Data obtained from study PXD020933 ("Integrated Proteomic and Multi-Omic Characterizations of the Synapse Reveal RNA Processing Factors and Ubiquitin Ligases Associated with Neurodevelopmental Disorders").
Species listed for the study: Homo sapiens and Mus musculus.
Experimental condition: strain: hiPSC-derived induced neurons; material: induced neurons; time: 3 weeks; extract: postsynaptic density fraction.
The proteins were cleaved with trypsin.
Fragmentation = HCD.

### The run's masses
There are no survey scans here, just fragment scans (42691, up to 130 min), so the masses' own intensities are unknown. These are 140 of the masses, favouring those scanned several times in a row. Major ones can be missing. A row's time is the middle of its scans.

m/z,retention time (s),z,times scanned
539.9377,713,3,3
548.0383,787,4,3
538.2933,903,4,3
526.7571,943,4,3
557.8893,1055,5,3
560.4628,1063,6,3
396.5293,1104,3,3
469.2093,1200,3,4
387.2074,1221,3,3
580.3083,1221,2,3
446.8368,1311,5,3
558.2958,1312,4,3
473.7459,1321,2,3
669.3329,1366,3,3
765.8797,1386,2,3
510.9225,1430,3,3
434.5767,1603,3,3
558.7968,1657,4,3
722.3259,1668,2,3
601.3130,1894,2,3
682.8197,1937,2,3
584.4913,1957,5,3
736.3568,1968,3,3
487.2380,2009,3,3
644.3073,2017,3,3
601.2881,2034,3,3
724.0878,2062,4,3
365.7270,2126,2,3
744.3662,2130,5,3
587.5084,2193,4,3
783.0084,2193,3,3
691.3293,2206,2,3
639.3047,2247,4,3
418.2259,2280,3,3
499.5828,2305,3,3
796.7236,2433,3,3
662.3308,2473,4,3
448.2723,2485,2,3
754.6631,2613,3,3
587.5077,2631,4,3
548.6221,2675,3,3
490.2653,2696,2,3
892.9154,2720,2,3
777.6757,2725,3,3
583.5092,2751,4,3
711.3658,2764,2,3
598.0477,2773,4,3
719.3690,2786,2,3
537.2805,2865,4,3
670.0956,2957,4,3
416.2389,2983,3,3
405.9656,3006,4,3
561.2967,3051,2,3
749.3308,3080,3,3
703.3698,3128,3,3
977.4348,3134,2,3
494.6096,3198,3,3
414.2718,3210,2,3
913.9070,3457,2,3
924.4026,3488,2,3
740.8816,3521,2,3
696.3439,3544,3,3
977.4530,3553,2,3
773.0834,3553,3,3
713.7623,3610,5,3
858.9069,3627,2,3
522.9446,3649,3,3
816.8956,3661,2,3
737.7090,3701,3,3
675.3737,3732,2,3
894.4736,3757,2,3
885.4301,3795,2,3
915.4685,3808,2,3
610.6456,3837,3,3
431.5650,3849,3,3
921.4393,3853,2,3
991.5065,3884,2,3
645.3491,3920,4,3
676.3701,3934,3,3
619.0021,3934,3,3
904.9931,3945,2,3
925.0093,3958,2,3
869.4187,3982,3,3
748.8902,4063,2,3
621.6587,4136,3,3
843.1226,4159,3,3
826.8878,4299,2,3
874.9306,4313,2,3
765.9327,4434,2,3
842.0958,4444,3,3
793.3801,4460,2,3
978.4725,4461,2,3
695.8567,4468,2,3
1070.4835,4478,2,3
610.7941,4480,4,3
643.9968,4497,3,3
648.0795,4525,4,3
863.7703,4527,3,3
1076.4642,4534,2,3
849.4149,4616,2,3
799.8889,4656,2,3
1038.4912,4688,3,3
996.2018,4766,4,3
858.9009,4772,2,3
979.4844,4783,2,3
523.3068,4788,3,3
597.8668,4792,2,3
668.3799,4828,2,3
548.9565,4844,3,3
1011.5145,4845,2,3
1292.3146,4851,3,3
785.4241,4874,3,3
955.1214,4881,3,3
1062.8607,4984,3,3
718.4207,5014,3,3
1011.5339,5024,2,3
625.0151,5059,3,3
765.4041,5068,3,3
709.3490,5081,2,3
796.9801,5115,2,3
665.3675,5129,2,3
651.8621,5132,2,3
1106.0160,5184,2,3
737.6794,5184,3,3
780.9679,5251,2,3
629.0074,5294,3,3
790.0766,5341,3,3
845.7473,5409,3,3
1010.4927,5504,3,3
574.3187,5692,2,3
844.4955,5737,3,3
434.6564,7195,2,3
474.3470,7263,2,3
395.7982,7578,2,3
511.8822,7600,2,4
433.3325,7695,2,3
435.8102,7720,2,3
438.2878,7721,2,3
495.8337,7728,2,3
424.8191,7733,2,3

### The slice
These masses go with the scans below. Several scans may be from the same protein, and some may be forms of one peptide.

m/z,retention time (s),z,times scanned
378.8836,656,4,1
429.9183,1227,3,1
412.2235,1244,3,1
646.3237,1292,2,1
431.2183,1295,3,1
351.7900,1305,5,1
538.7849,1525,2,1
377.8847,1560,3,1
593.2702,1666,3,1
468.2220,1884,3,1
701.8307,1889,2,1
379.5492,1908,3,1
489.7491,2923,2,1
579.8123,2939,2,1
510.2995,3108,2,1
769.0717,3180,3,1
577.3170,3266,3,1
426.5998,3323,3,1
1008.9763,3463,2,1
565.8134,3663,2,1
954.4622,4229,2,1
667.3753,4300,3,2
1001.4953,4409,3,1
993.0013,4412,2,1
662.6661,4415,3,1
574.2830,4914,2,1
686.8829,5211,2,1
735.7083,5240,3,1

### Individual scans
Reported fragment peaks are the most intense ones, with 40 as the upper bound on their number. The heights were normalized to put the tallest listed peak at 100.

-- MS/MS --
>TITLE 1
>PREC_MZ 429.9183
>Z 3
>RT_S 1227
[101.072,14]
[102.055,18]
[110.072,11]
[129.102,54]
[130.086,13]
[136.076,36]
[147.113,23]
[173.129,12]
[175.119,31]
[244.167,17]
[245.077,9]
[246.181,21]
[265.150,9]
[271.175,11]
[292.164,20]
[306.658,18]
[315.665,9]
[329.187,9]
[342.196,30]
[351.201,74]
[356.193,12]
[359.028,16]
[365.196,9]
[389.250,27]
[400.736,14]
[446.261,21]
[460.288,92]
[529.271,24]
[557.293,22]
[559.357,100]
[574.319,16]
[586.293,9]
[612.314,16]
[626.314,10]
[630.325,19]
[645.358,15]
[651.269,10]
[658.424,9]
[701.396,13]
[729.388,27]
Ion assignments: y(1) +R = 175.119, y(3) +TL = 389.250, y(4) +A = 460.288, y(5) +V = 559.357, y(6) +V = 658.424, b(4) = 529.271, b(5) +T = 630.325, b(5)(2+) = 315.665, b(6) +V = 729.388, b(6)(2+) = 365.196, y(2)-NH3 = 271.175, b(5)-H2O = 612.314, b(5)-H2O(2+) = 306.658, b(6)-H2O(2+) = 356.193, a(6) = 701.396, internal ED = 245.077, immonium E = 102.055
Best candidate: RKEDTVVATLR (0.99)
Source protein: Proto-oncogene tyrosine-protein kinase receptor Ret (RET, P07949)
Likely co-fragmented peptide: AKDELSAQAEVK (3+, m/z 430.23): y(1) = 147.113, y(2) = 246.181, y(4) = 446.261, b(5) = 557.293, y(5) = 574.319, y(6) = 645.358

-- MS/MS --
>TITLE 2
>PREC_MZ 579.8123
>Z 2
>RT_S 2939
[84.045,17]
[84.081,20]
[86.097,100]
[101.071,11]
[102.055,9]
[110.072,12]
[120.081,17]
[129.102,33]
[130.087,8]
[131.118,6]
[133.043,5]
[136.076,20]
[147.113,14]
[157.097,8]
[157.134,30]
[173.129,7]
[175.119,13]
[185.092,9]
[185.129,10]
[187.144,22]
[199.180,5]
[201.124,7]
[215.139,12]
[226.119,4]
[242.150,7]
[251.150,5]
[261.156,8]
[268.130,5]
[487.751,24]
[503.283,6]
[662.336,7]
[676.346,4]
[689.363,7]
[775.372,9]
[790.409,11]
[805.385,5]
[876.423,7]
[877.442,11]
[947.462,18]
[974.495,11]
Ion assignments: y(1) +K = 147.113, y(2) +N = 261.156, y(4) +IE = 503.283, y(5) +W = 689.363, y(6) +T = 790.409, y(7) +S = 877.442, y(8) +P = 974.495, y(8)(2+) = 487.751, b(2) +AL = 185.129, y(1)-H2O = 129.102, y(1)-NH3 = 130.087, a(2) = 157.134, internal PS-CO = 157.097, internal PS = 185.092, immonium E-H2O = 84.045, immonium K-NH3 = 84.081, immonium L/I = 86.097, immonium E = 102.055
Best candidate: ALPSTWIENK (0.99)
Source protein: Proto-oncogene tyrosine-protein kinase receptor Ret (RET, P07949)

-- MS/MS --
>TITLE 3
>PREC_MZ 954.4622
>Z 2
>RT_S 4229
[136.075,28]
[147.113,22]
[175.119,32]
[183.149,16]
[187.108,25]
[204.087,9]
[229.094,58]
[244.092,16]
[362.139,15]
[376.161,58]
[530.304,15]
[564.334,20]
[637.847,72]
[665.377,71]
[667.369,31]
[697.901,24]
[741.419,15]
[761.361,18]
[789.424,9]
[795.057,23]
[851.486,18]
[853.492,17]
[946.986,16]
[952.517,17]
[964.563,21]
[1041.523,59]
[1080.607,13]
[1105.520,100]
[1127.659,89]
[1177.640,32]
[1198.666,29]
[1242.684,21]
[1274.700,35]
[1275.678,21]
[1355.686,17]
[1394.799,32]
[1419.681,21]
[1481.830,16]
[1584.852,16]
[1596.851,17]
Ion assignments: y(1) +R = 175.119, y(9) = 1105.520, y(12) +NSL = 1419.681, b(2) +NN = 229.094, b(3) +F = 376.161, y(9)-CH4SO = 1041.523, y(12)-CH4SO = 1355.686
Best candidate: NNFLNSLPEEM(ox)ESLVR (0.90)
Source protein: Leucine-rich repeat-containing protein 40 (LRRC40, Q9H9A6)

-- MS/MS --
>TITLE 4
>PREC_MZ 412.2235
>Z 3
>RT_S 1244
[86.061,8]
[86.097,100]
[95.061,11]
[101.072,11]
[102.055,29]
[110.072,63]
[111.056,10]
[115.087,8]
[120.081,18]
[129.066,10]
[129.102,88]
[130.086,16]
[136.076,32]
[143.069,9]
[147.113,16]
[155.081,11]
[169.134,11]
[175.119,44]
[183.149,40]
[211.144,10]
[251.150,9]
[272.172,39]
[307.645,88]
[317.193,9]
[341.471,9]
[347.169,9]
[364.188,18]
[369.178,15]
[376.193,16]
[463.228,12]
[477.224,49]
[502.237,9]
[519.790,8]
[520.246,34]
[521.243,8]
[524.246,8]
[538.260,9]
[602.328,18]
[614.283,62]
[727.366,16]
Ion assignments: y(1) +R = 175.119, y(4) +GGS = 376.193, y(5) +S = 463.228, y(6) +G = 520.246, b(6) = 602.328, y(6)-H2O = 502.237, b(2)-NH3 = 211.144, immonium L/I = 86.097, immonium Y = 136.076
Best candidate: KVGPGYLGSGGSR (0.90)
Source protein: Proto-oncogene tyrosine-protein kinase receptor Ret (RET, P07949)

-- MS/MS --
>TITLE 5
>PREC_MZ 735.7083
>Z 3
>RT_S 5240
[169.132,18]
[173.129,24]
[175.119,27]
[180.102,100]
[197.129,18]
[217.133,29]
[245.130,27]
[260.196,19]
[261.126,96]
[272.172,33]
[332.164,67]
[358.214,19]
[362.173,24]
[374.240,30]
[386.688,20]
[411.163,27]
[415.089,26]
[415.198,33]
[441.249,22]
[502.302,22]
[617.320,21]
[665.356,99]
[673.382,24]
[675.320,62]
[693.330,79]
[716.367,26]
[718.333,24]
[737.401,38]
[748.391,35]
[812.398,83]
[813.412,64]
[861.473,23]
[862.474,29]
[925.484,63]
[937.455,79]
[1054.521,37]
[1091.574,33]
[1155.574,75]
Ion assignments: y(2) +LK = 260.196, y(3) +N = 374.240, y(4) +Q = 502.302, y(5) +Y = 665.356, y(6) +M(ox) = 812.398, y(7) +L = 925.484, y(8) +E = 1054.521, y(9) +T = 1155.574, b(2) +LM(ox) = 261.126, b(3) +A = 332.164, b(6) +PYT = 693.330, b(8) +PF = 937.455, y(9)-CH4SO = 1091.574, y(12)-NH3(2+) = 748.391, b(2)-CH4SO = 197.129, b(6)-H2O = 675.320, internal PF-CO = 217.133, internal PF = 245.130, internal PFL = 358.214, internal PYT = 362.173
Best candidate: LM(ox)APYTPFLTELM(ox)YQNLK (0.99)
Source protein: Isoleucine--tRNA ligase, cytoplasmic (IARS1, P41252)

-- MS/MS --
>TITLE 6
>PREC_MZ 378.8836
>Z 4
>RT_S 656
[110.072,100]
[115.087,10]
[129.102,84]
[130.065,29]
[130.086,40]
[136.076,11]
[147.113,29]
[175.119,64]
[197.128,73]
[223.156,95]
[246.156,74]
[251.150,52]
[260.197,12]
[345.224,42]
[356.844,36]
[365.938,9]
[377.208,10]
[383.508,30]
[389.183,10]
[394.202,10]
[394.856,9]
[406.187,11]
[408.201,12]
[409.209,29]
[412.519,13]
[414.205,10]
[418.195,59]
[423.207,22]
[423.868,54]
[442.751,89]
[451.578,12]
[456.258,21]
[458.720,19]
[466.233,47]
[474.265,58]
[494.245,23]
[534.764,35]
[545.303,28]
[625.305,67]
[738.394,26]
Ion assignments: none
Best candidate: unknown

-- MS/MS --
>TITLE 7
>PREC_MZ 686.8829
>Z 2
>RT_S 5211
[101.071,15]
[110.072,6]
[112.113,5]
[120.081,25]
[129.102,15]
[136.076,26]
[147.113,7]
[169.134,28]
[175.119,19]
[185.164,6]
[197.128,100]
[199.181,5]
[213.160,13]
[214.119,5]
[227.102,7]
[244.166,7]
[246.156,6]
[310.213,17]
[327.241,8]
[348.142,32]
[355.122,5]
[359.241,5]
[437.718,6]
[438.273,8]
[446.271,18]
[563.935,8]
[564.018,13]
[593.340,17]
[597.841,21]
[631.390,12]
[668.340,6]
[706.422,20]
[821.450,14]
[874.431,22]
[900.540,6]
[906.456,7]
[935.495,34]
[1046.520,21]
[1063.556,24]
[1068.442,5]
Ion assignments: y(1) +K = 147.113, y(2) +P = 244.166, y(11) = 1063.556, b(2) +LV = 213.160, b(3) +P = 310.213, b(5) +AG = 438.273, b(10) = 935.495, y(1)-H2O = 129.102, y(11)-NH3 = 1046.520, a(2) = 185.164
Best candidate: LVPAGEAAPEPPPK (0.90)
Source protein: Exocyst complex component 3-like 2 (Exoc3l2, D3YUP5, Mus musculus)

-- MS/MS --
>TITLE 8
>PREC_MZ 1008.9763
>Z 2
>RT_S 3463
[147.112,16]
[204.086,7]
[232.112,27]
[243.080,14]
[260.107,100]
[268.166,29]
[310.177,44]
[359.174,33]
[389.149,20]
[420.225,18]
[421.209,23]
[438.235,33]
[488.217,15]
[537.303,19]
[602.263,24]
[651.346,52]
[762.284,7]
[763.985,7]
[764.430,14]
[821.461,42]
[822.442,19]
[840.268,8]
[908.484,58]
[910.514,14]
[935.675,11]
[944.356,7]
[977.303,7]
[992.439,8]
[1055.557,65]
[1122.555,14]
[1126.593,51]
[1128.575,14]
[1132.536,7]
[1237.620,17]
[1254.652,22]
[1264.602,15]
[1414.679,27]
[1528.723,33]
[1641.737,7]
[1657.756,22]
Ion assignments: y(1) +K = 147.112, y(2) +Y = 310.177, y(3) +Q = 438.235, y(4) +V = 537.303, y(5) +N = 651.346, y(6) +I = 764.430, y(8) +SG = 908.484, y(9) +F = 1055.557, y(10) +A = 1126.593, y(11) +Q = 1254.652, y(12) +C(cam) = 1414.679, y(13) +N = 1528.723, y(14) +E = 1657.756, b(2) +VC(cam) = 260.107, b(3) +V = 359.174, b(4) +E = 488.217, b(5) +N = 602.263, b(6) +C(cam) = 762.284, y(3)-H2O = 420.225, y(3)-NH3 = 421.209, y(11)-NH3 = 1237.620, b(8)-NH3 = 944.356, a(2) = 232.112, internal C(cam)VE = 389.149
Best candidate: VC(cam)VENC(cam)QAFSGINVQYK with an M+1 precursor (0.99)
Source protein: Proto-oncogene tyrosine-protein kinase receptor Ret (RET, P07949)

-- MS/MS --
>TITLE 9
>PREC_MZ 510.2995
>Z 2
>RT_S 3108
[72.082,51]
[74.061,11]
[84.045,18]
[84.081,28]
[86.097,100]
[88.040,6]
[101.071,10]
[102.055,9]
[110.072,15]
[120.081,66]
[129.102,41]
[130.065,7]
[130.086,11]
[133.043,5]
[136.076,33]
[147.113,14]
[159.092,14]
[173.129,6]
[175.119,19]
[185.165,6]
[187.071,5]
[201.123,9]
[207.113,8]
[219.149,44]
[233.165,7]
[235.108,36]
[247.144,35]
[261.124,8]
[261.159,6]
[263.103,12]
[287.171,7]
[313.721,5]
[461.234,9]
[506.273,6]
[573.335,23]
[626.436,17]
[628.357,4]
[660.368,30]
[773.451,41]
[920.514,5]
Ion assignments: y(1) +R = 175.119, y(5) = 573.335, y(5)(2+) = 287.171, y(6) +S = 660.368, y(7) +L = 773.451, y(8) +F = 920.514, b(2) +VF = 247.144, a(2) = 219.149, internal LS-CO = 173.129, internal LS = 201.123, internal FL-CO = 233.165, internal FL = 261.159, immonium V = 72.082, immonium T = 74.061, immonium L/I = 86.097, immonium F = 120.081
Best candidate: VFLSPTSLR (0.99)
Source protein: Proto-oncogene tyrosine-protein kinase receptor Ret (RET, P07949)

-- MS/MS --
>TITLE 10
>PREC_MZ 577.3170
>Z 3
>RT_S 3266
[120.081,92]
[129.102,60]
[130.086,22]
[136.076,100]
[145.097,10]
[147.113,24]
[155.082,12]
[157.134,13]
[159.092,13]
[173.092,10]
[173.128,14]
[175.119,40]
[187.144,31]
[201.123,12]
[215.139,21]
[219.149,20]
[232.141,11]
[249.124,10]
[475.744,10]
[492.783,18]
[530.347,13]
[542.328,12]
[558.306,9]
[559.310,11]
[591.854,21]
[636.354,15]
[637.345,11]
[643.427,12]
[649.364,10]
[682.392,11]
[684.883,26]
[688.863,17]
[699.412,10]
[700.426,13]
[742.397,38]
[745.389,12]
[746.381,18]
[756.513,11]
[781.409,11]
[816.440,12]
Ion assignments: y(1) +R = 175.119, y(9)(2+) = 492.783, y(11)(2+) +VV = 591.854, y(12)(2+) +D = 649.364, y(13)(2+) +A = 684.883, y(14)(2+) +D = 742.397, b(7) = 746.381, a(2) = 219.149, immonium F = 120.081
Best candidate: VFDADVVPASGELVRR (0.90)
Source protein: Proto-oncogene tyrosine-protein kinase receptor Ret (RET, P07949)

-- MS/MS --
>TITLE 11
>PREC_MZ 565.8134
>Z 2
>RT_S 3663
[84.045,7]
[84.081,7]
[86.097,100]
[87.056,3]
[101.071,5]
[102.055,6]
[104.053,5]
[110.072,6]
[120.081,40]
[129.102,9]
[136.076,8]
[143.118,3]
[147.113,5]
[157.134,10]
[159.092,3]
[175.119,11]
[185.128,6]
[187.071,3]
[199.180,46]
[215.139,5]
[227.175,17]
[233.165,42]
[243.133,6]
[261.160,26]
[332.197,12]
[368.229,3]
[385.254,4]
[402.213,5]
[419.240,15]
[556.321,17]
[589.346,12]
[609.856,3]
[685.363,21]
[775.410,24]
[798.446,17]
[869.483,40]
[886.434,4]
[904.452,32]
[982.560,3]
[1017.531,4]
Ion assignments: y(1) +R = 175.119, y(3) +PF = 419.240, y(5) +GL = 589.346, y(7) +GE = 775.410, y(8) +E = 904.452, y(9) +L = 1017.531, b(2) +LL = 227.175, y(3)-NH3 = 402.213, y(8)-H2O = 886.434, a(2) = 199.180, internal EG = 187.071, internal LE-CO = 215.139, internal LE = 243.133, immonium E-H2O = 84.045, immonium L/I = 86.097, immonium E = 102.055, immonium F = 120.081
Best candidate: LLEGEGLPFR (0.99)
Source protein: Proto-oncogene tyrosine-protein kinase receptor Ret (RET, P07949)
Likely co-fragmented peptide: FLALEGNPLR (2+, m/z 565.32): b(2) = 261.160, b(3) = 332.197, y(3) = 385.254, y(5) = 556.321, y(6) = 685.363, y(7) = 798.446, y(8) = 869.483

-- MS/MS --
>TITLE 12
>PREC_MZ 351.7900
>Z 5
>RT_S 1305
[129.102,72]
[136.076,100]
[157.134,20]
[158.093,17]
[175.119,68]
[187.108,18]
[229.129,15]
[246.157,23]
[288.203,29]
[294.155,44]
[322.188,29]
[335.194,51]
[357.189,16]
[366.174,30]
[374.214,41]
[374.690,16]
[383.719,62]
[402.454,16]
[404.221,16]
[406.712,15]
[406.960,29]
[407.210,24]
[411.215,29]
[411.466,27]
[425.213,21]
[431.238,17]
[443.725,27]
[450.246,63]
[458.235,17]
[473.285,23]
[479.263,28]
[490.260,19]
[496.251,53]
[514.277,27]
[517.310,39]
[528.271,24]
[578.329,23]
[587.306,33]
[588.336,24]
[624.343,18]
Ion assignments: y(1) +R = 175.119, y(2) +F = 322.188, y(3) +Q = 450.246, y(4) +H = 587.306, y(4)(2+) = 294.155, b(5)(2+) = 335.194, b(6)(2+) +P = 383.719, y(1)-NH3 = 158.093, b(4)-NH3 = 496.251
Best candidate: IRENRPPGTFHQFR (0.90)
Source protein: Proto-oncogene tyrosine-protein kinase receptor Ret (RET, P07949)
Likely co-fragmented peptide: VHELVVQAR (3+, m/z 350.87): y(2) = 246.157, y(3) = 374.214, y(4) = 473.285, b(4) = 479.263, b(5) = 578.329

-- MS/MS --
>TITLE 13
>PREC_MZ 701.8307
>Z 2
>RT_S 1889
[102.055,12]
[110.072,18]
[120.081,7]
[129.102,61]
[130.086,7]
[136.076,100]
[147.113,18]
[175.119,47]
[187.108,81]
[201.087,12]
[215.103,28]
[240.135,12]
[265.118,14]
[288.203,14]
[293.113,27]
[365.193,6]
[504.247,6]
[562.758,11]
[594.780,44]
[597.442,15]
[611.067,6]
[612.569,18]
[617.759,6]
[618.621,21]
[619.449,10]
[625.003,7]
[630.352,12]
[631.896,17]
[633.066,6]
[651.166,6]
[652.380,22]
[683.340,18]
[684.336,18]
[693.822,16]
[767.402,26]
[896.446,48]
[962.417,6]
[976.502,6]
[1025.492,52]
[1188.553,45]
Ion assignments: y(1) +R = 175.119, y(5) = 652.380, y(6) +D = 767.402, y(7) +E = 896.446, y(8) +E = 1025.492, y(9) +Y = 1188.553, y(9)(2+) = 594.780, b(2) +DV = 215.103, y(8)-H2O(2+) = 504.247, a(2) = 187.108, internal YE-CO = 265.118, internal YE = 293.113, immonium E = 102.055, immonium Y = 136.076
Best candidate: DVYEEDSYVKR (0.99)
Source protein: Proto-oncogene tyrosine-protein kinase receptor Ret (RET, P07949)

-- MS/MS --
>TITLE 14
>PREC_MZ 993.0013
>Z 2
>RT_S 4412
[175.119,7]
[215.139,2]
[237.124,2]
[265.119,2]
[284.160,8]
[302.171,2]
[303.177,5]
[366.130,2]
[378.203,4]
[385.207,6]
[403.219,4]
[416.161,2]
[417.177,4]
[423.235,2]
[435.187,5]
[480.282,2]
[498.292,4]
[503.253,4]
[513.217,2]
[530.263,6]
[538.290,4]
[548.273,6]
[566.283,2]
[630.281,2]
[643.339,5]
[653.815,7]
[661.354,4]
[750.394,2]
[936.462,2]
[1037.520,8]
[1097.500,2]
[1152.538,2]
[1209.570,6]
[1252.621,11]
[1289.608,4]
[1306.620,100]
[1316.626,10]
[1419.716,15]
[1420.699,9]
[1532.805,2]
Ion assignments: y(1) +R = 175.119, y(3) +TF = 423.235, y(6) +AQQ = 750.394, y(7) +W = 936.462, y(8) +T = 1037.520, y(9) +D = 1152.538, y(10) +G = 1209.570, y(11)(2+) +P = 653.815, y(12) +L = 1419.716, y(13) +L = 1532.805, b(2) +YT = 265.119, b(5) +STL = 566.283, b(12) = 1306.620, y(11)-NH3 = 1289.608, b(4)-H2O = 435.187, b(5)-H2O = 548.273, b(6)-H2O = 661.354, a(2) = 237.124, a(5) = 538.290, internal TL = 215.139, internal STL-H2O = 284.160, internal STL = 302.171, internal TSTL = 403.219
Best candidate: YTSTLLPGDTWAQQTFR (0.90)
Source protein: Proto-oncogene tyrosine-protein kinase receptor Ret (RET, P07949)

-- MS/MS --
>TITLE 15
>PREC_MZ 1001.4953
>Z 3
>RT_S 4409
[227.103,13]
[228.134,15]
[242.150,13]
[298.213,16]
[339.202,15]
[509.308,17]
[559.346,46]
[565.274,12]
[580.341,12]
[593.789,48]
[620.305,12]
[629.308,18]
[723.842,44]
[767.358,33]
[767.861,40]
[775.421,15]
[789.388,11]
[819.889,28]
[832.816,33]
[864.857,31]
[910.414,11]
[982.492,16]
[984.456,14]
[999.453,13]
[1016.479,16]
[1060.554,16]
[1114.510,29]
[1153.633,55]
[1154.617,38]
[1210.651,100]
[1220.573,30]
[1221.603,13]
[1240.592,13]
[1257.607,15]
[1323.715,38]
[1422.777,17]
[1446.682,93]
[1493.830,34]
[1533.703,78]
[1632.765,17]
Ion assignments: y(5) = 559.346, y(7) +SE = 775.421, y(10) +GDL = 1060.554, y(11) +C(cam) = 1220.573, y(13) +PE = 1446.682, y(13)(2+) = 723.842, y(14) +S = 1533.703, y(14)(2+) = 767.358, y(15) +V = 1632.765, b(2) +QV = 228.134, b(13) = 1257.607, b(13)-NH3 = 1240.592, internal LGA = 242.150, y(14)(2+) isotope = 767.861
Best candidate: QVSVTNDGSQLGALVSPEC(cam)GDLSEPTTLK (0.90)
Source protein: IQ motif and SEC7 domain-containing protein 1 (IQSEC1, Q6DN90)

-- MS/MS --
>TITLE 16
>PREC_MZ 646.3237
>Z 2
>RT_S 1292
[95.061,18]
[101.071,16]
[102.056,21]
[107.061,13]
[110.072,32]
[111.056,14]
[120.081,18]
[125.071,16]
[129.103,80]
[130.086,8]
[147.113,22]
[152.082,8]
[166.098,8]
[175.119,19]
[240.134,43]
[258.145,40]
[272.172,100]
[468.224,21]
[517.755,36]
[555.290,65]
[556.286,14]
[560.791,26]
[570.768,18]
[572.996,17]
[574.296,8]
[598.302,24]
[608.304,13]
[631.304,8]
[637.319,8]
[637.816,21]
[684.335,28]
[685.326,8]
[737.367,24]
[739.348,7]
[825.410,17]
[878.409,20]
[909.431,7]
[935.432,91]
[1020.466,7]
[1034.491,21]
Ion assignments: y(1) +R = 175.119, y(2) +P = 272.172, y(5) +PGE = 555.290, y(6) +E = 684.335, y(8) +GH = 878.409, y(9) +G = 935.432, y(9)(2+) = 468.224, y(10) +V = 1034.491, y(10)(2+) = 517.755, y(11)(2+) +I = 574.296, b(3) +GSI = 258.145, b(8) = 737.367, b(11) +PGE = 1020.466, b(3)-H2O = 240.134, parent-H2O(2+) = 637.319, parent-NH3(2+) = 637.816, immonium E = 102.056, immonium H = 110.072
Best candidate: GSIVGGHEPGEPR (0.99)
Source protein: Proto-oncogene tyrosine-protein kinase receptor Ret (RET, P07949)

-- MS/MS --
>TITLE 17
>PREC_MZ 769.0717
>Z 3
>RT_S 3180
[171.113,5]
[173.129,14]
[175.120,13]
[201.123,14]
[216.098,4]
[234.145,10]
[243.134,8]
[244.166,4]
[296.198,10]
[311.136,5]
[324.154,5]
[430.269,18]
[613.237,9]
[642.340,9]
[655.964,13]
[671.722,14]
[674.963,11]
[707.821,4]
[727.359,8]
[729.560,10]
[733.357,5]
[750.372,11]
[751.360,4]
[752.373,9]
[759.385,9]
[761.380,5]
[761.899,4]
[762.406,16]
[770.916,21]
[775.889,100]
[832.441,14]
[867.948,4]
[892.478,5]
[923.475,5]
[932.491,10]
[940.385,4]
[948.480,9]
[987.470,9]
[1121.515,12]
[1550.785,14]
Ion assignments: y(2) +SK = 234.145, y(4) +PV = 430.269, y(13)(2+) = 727.359, y(14) +P = 1550.785, y(14)(2+) = 775.889, y(15)(2+) +L = 832.441, y(16)(2+) +A = 867.948, b(2) +LS = 201.123, b(6) = 642.340, y(17)-NH3(2+) = 923.475, b(3)-H2O = 296.198, b(9)-NH3 = 932.491, a(2) = 173.129, internal LE = 243.134, internal PPE = 324.154
Best candidate: LSLEQALPPEPKEENAEPVSK (0.90)
Source protein: FAS-associated factor 1 (FAF1, Q9UNN5)

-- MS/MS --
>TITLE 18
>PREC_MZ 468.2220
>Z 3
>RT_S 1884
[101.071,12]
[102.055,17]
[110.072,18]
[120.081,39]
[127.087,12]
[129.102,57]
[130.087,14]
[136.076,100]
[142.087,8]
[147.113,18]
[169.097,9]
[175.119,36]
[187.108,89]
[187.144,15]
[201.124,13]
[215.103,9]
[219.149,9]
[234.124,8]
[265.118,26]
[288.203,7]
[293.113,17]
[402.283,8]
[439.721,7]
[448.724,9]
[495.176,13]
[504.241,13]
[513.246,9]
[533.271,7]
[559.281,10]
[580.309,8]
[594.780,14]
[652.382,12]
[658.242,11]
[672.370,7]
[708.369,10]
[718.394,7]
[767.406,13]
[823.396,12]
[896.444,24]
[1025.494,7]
The same neutral mass as scan 13, in a different charge state and at about the same time. Shared peaks include scan 13's b(2), y(1), y(5), y(6), y(7), y(8) and y(9)(2+).
Ion assignments: y(1) +R = 175.119, y(3) +VK = 402.283, y(5) +SY = 652.382, y(6) +D = 767.406, y(7) +E = 896.444, y(7)(2+) = 448.724, y(8) +E = 1025.494, y(8)(2+) = 513.246, y(9)(2+) +Y = 594.780, b(2) +DV = 215.103, y(7)-H2O(2+) = 439.721, y(8)-H2O(2+) = 504.241, a(2) = 187.108, internal YE-CO = 265.118, internal YE = 293.113, internal EDSY = 495.176, immonium E = 102.055, immonium Y = 136.076
Best candidate: DVYEEDSYVKR (0.99)
Source protein: Proto-oncogene tyrosine-protein kinase receptor Ret (RET, P07949)

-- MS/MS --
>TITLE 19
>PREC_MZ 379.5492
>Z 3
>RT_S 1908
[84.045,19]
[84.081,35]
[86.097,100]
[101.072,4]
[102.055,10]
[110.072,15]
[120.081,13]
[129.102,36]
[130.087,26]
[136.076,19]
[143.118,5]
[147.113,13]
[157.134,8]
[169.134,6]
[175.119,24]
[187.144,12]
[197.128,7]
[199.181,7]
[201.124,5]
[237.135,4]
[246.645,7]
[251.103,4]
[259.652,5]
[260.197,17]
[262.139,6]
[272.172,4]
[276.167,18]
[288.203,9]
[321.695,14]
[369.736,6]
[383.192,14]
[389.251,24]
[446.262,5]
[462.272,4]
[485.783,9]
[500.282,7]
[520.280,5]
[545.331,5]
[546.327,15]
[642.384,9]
Ion assignments: y(1) +R = 175.119, y(2) +T = 276.167, y(3) +L = 389.251, b(5) = 520.280, immonium L/I = 86.097, immonium Y = 136.076
Best candidate: SGLYVIDLTR (0.90)
Source protein: SUMO-interacting motif-containing protein 1 (SIMC1, Q8NDZ2)

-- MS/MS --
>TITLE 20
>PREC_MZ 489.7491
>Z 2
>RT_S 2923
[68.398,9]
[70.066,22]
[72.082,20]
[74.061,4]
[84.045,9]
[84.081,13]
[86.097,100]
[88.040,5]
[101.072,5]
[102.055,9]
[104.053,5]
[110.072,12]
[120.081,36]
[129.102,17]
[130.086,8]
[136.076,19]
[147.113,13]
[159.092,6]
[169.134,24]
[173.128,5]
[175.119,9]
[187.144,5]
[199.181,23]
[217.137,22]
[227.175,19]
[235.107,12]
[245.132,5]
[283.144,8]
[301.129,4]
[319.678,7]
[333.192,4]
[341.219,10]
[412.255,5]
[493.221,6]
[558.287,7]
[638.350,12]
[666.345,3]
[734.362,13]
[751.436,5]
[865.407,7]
Ion assignments: y(1) +K = 147.113, y(2) +W = 333.192, y(3) +C(cam) = 493.221, y(5) +LQ = 734.362, y(6) +M = 865.407, b(2) +LM = 245.132, y(1)-H2O = 129.102, y(1)-NH3 = 130.086, a(2) = 217.137, immonium Q-NH3 = 84.045, immonium K-NH3 = 84.081, immonium L/I = 86.097, immonium Q = 101.072, immonium M = 104.053, immonium W = 159.092
Best candidate: LMLQC(cam)WK (0.99)
Source protein: Proto-oncogene tyrosine-protein kinase receptor Ret (RET, P07949)

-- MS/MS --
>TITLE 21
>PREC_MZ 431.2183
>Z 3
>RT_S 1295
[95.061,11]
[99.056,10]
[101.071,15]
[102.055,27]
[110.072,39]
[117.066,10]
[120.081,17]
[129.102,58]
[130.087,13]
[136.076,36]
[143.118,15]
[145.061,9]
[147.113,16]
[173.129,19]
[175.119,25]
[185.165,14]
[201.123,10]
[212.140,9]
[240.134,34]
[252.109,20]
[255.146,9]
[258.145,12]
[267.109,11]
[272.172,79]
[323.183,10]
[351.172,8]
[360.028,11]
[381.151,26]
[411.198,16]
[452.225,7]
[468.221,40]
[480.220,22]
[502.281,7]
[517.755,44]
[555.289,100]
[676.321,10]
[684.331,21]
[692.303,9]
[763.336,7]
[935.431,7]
Same neutral mass as scan 16, at another charge and at about the same time. The peaks in common include that scan's b(3), y(1), y(2), y(5), y(6), y(9), y(9)(2+) and y(10)(2+).
Ion assignments: y(1) +R = 175.119, y(2) +P = 272.172, y(5) +PGE = 555.289, y(6) +E = 684.331, y(7)(2+) +H = 411.198, y(9) +GG = 935.431, y(9)(2+) = 468.221, y(10)(2+) +V = 517.755, b(2) +GS = 145.061, b(3) +I = 258.145, y(2)-NH3 = 255.146, b(3)-H2O = 240.134, a(2) = 117.066, internal SI-CO = 173.129, internal SI = 201.123, internal GGH = 252.109, internal HE = 267.109, internal GGHE = 381.151, immonium E = 102.055, immonium H = 110.072
Best candidate: GSIVGGHEPGEPR (0.99)
Source protein: Proto-oncogene tyrosine-protein kinase receptor Ret (RET, P07949)

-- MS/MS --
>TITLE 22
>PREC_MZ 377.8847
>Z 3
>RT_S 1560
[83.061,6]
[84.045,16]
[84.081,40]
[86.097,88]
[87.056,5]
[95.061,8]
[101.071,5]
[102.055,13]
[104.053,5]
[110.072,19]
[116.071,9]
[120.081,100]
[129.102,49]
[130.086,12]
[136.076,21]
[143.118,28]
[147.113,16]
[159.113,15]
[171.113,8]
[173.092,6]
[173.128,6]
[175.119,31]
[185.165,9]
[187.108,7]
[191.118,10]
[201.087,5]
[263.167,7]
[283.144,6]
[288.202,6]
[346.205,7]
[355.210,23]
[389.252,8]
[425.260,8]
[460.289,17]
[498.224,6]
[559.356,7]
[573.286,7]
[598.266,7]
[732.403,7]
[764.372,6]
Compared with scan 1, the neutral mass is about 156.10 Da lighter. Shared peaks include scan 1's y(1), y(3), y(4) and y(5). Shifted by that mass: scan 1's b(6) to 573.286 (b(5) here).
Ion assignments: y(1) +R = 175.119, y(2) +L = 288.202, y(3) +T = 389.252, y(4) +A = 460.289, y(5) +V = 559.356, b(5) = 573.286, immonium E-H2O = 84.045, immonium K-NH3 = 84.081, immonium L/I = 86.097, immonium E = 102.055
Best candidate: KEDTVVATLR (0.99)
Source protein: Proto-oncogene tyrosine-protein kinase receptor Ret (RET, P07949)

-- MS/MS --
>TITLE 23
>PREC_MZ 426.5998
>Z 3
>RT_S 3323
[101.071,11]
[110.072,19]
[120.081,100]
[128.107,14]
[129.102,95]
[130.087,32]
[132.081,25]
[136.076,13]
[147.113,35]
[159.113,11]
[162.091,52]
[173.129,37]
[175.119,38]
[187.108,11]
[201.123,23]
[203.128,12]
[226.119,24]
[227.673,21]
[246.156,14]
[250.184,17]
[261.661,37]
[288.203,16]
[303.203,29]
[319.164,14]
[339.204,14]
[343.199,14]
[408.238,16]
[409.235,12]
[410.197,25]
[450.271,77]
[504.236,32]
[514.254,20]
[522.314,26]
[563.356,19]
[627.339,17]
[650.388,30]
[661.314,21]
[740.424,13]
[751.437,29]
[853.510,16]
Ion assignments: y(1) +K = 147.113, y(3) +GV = 303.203, y(4) +F = 450.271, y(5) +I = 563.356, y(6) +S = 650.388, y(7) +T = 751.437, y(1)-H2O = 129.102, y(1)-NH3 = 130.087, immonium F = 120.081
Best candidate: LKSVVTSIFGVK (0.99)
Source protein: Isoleucine--tRNA ligase, cytoplasmic (IARS1, P41252)

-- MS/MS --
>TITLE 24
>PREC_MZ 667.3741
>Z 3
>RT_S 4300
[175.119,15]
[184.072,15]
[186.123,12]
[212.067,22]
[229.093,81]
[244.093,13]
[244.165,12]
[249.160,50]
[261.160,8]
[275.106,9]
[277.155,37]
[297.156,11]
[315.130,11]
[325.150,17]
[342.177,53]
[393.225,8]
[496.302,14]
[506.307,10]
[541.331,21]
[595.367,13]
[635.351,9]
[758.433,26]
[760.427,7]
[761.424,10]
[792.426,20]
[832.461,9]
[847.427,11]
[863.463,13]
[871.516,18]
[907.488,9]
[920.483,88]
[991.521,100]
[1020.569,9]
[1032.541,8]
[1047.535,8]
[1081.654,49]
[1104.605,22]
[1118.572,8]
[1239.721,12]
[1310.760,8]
Ion assignments: y(1) +R = 175.119, y(4) +HAL = 496.302, y(5) +V = 595.367, y(6) +Y = 758.433, y(7) +L = 871.516, y(9) +PL = 1081.654, y(9)(2+) = 541.331, y(11) +GT = 1239.721, y(12) +A = 1310.760, b(2) +LY = 277.155, a(2) = 249.160, internal DQA = 315.130
Best candidate: LYVDQAAGTPLLYVHALR (0.99)
Source protein: Proto-oncogene tyrosine-protein kinase receptor Ret (RET, P07949)

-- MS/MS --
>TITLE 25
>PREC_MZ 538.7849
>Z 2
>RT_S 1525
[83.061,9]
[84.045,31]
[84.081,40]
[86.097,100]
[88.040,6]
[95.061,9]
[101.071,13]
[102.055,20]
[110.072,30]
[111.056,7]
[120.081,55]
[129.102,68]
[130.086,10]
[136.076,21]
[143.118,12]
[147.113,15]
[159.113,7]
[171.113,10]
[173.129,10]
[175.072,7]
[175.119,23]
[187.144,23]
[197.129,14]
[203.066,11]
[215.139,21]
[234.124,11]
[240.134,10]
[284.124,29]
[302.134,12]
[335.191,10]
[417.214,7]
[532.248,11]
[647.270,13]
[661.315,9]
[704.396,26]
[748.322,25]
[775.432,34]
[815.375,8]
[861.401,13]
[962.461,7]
Ion assignments: y(1) +K = 147.113, y(3) +ST = 335.191, y(8) = 704.396, y(9) +A = 775.432, b(2) +DS = 203.066, b(3) +V = 302.134, y(1)-H2O = 129.102, y(1)-NH3 = 130.086, b(3)-H2O = 284.124, a(1) = 88.040, a(2) = 175.072, immonium K-NH3 = 84.081, immonium L/I = 86.097
Best candidate: DSVAGGAAISTK (0.90)
Source protein: XK-related protein 7 (XKR7, Q5GH72)

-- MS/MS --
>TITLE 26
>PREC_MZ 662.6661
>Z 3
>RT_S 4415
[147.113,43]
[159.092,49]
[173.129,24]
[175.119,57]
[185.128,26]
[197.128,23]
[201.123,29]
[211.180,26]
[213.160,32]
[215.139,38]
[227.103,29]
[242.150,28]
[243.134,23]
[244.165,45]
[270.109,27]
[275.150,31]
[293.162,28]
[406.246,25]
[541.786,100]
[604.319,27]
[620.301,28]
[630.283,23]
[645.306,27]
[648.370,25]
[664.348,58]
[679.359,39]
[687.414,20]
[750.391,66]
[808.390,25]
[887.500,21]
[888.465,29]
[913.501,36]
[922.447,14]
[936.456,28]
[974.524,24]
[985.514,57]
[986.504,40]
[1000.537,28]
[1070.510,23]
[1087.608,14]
Ion assignments: y(1) +R = 175.119, y(6) = 750.391, y(7) +W = 936.456, b(6) = 679.359, y(11)-NH3(2+) = 645.306, immonium W = 159.092
Best candidate: YTSTLLPGDTWAQQTFR with an M+1 precursor (0.75)
Source protein: Proto-oncogene tyrosine-protein kinase receptor Ret (RET, P07949), if the peptide is right

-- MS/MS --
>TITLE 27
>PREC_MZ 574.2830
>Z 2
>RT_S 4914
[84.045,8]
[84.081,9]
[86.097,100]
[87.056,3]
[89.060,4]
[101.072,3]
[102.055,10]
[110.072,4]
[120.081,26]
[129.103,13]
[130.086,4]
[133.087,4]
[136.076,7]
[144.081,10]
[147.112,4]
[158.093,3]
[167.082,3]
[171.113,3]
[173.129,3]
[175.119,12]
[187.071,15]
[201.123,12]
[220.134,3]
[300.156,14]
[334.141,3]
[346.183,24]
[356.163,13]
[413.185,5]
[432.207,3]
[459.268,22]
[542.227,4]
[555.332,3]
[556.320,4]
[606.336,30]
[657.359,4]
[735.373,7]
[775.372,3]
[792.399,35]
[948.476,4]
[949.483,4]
Ion assignments: y(1) +R = 175.119, y(3) +GN = 346.183, y(4) +L = 459.268, y(5) +F = 606.336, y(6) +E = 735.373, y(7) +G = 792.399, b(3) +(pyro)-QMI = 356.163, b(4) +G = 413.185, b(5) +E = 542.227, y(1)-NH3 = 158.093, y(7)-NH3 = 775.372, a(1) = 84.045, internal IG = 171.113, internal GE = 187.071, internal IGE = 300.156, internal GEF = 334.141, immonium L/I = 86.097, immonium N = 87.056, immonium Q = 101.072, immonium E = 102.055, immonium F = 120.081
Best candidate: (pyro)-QMIGEFLGNR (0.99)
Source protein: IQ motif and SEC7 domain-containing protein 1 (IQSEC1, Q6DN90) (or a close relative)

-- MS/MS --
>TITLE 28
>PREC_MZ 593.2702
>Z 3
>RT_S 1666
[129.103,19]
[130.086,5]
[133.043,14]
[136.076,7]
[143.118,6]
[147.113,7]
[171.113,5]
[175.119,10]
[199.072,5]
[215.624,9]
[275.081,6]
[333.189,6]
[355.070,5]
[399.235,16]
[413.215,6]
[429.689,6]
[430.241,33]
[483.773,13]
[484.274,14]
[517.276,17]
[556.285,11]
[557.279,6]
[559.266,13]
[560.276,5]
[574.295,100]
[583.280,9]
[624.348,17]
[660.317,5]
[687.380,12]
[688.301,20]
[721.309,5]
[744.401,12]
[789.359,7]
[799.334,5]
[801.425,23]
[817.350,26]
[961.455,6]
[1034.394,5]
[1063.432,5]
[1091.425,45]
Ion assignments: y(1) +R = 175.119, y(3) +TG = 333.189, y(4) +P = 430.241, y(4)(2+) = 215.624, y(5) +S = 517.276, y(6) +G = 574.295, y(7) +L = 687.380, y(8) +G = 744.401, y(9) +G = 801.425, y(10) +C(cam) = 961.455, b(3) +RLE = 399.235, b(4) +C(cam) = 559.266, b(6) +EE = 817.350, b(9) +C(cam)GG = 1091.425, y(4)-NH3 = 413.215, y(6)-H2O = 556.285, b(6)-H2O = 799.334, a(6) = 789.359, a(9) = 1063.432, internal GL-CO = 143.118, internal GL = 171.113, internal C(cam)GG = 275.081, immonium C(cam) = 133.043
Best candidate: RLEC(cam)EEC(cam)GGLGSPTGR (0.99)
Source protein: Proto-oncogene tyrosine-protein kinase receptor Ret (RET, P07949)

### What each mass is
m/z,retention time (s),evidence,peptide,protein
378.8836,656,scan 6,unlabelled,-
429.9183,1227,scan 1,RKEDTVVATLR,RET
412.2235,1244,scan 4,KVGPGYLGSGGSR,RET
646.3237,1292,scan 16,GSIVGGHEPGEPR,RET
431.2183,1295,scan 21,GSIVGGHEPGEPR,RET
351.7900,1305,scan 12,IRENRPPGTFHQFR,RET
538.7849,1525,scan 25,DSVAGGAAISTK,XKR7
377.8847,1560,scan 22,KEDTVVATLR,RET
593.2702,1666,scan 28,RLEC(cam)EEC(cam)GGLGSPTGR,RET
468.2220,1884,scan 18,DVYEEDSYVKR,RET
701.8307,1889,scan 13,DVYEEDSYVKR,RET
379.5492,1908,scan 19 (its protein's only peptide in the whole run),SGLYVIDLTR,SIMC1 (rests on one peptide)
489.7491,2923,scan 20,LMLQC(cam)WK,RET
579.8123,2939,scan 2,ALPSTWIENK,RET
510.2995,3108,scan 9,VFLSPTSLR,RET
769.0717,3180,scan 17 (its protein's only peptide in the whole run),LSLEQALPPEPKEENAEPVSK,FAF1 (rests on one peptide)
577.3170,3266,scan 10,VFDADVVPASGELVRR,RET
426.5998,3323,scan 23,LKSVVTSIFGVK,IARS1
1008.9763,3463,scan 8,VC(cam)VENC(cam)QAFSGINVQYK with an M+1 precursor,RET
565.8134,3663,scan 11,LLEGEGLPFR,RET
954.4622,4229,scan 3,NNFLNSLPEEM(ox)ESLVR,LRRC40
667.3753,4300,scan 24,LYVDQAAGTPLLYVHALR,RET
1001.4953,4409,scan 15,QVSVTNDGSQLGALVSPEC(cam)GDLSEPTTLK,IQSEC1
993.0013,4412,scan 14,YTSTLLPGDTWAQQTFR,RET
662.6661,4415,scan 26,YTSTLLPGDTWAQQTFR with an M+1 precursor (uncertain),"RET, if the peptide is right"
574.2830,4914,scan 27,(pyro)-QMIGEFLGNR,IQSEC1 (or a close relative)
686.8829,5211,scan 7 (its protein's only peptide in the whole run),LVPAGEAAPEPPPK,Exoc3l2 (rests on one peptide)
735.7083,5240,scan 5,LM(ox)APYTPFLTELM(ox)YQNLK,IARS1

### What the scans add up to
- Scans 1, 2, 4, 8, 9, 10, 11, 12, 13, 14, 16, 18, 20, 21, 22, 24 and 28: 15 peptides of Proto-oncogene tyrosine-protein kinase receptor Ret (RET, P07949). These scans cover residues 40-57, 125-133, 176-189, 206-215, 287-330, 425-441, 525-540, 588-600, 821-833, 898-908, 983-989 and 1051-1060 of its 1114 residues. Scan 26 may belong here too.
- Scans 5 and 23: 2 peptides of Isoleucine--tRNA ligase, cytoplasmic (IARS1, P41252). These scans cover residues 768-785 and 1114-1125 of its 1262 residues.
- Scans 15 and 27: 2 peptides of IQ motif and SEC7 domain-containing protein 1 (IQSEC1, Q6DN90). These scans cover residues 196-224 and 572-581 of its 963 residues. 1 of the peptides could also come from a close relative.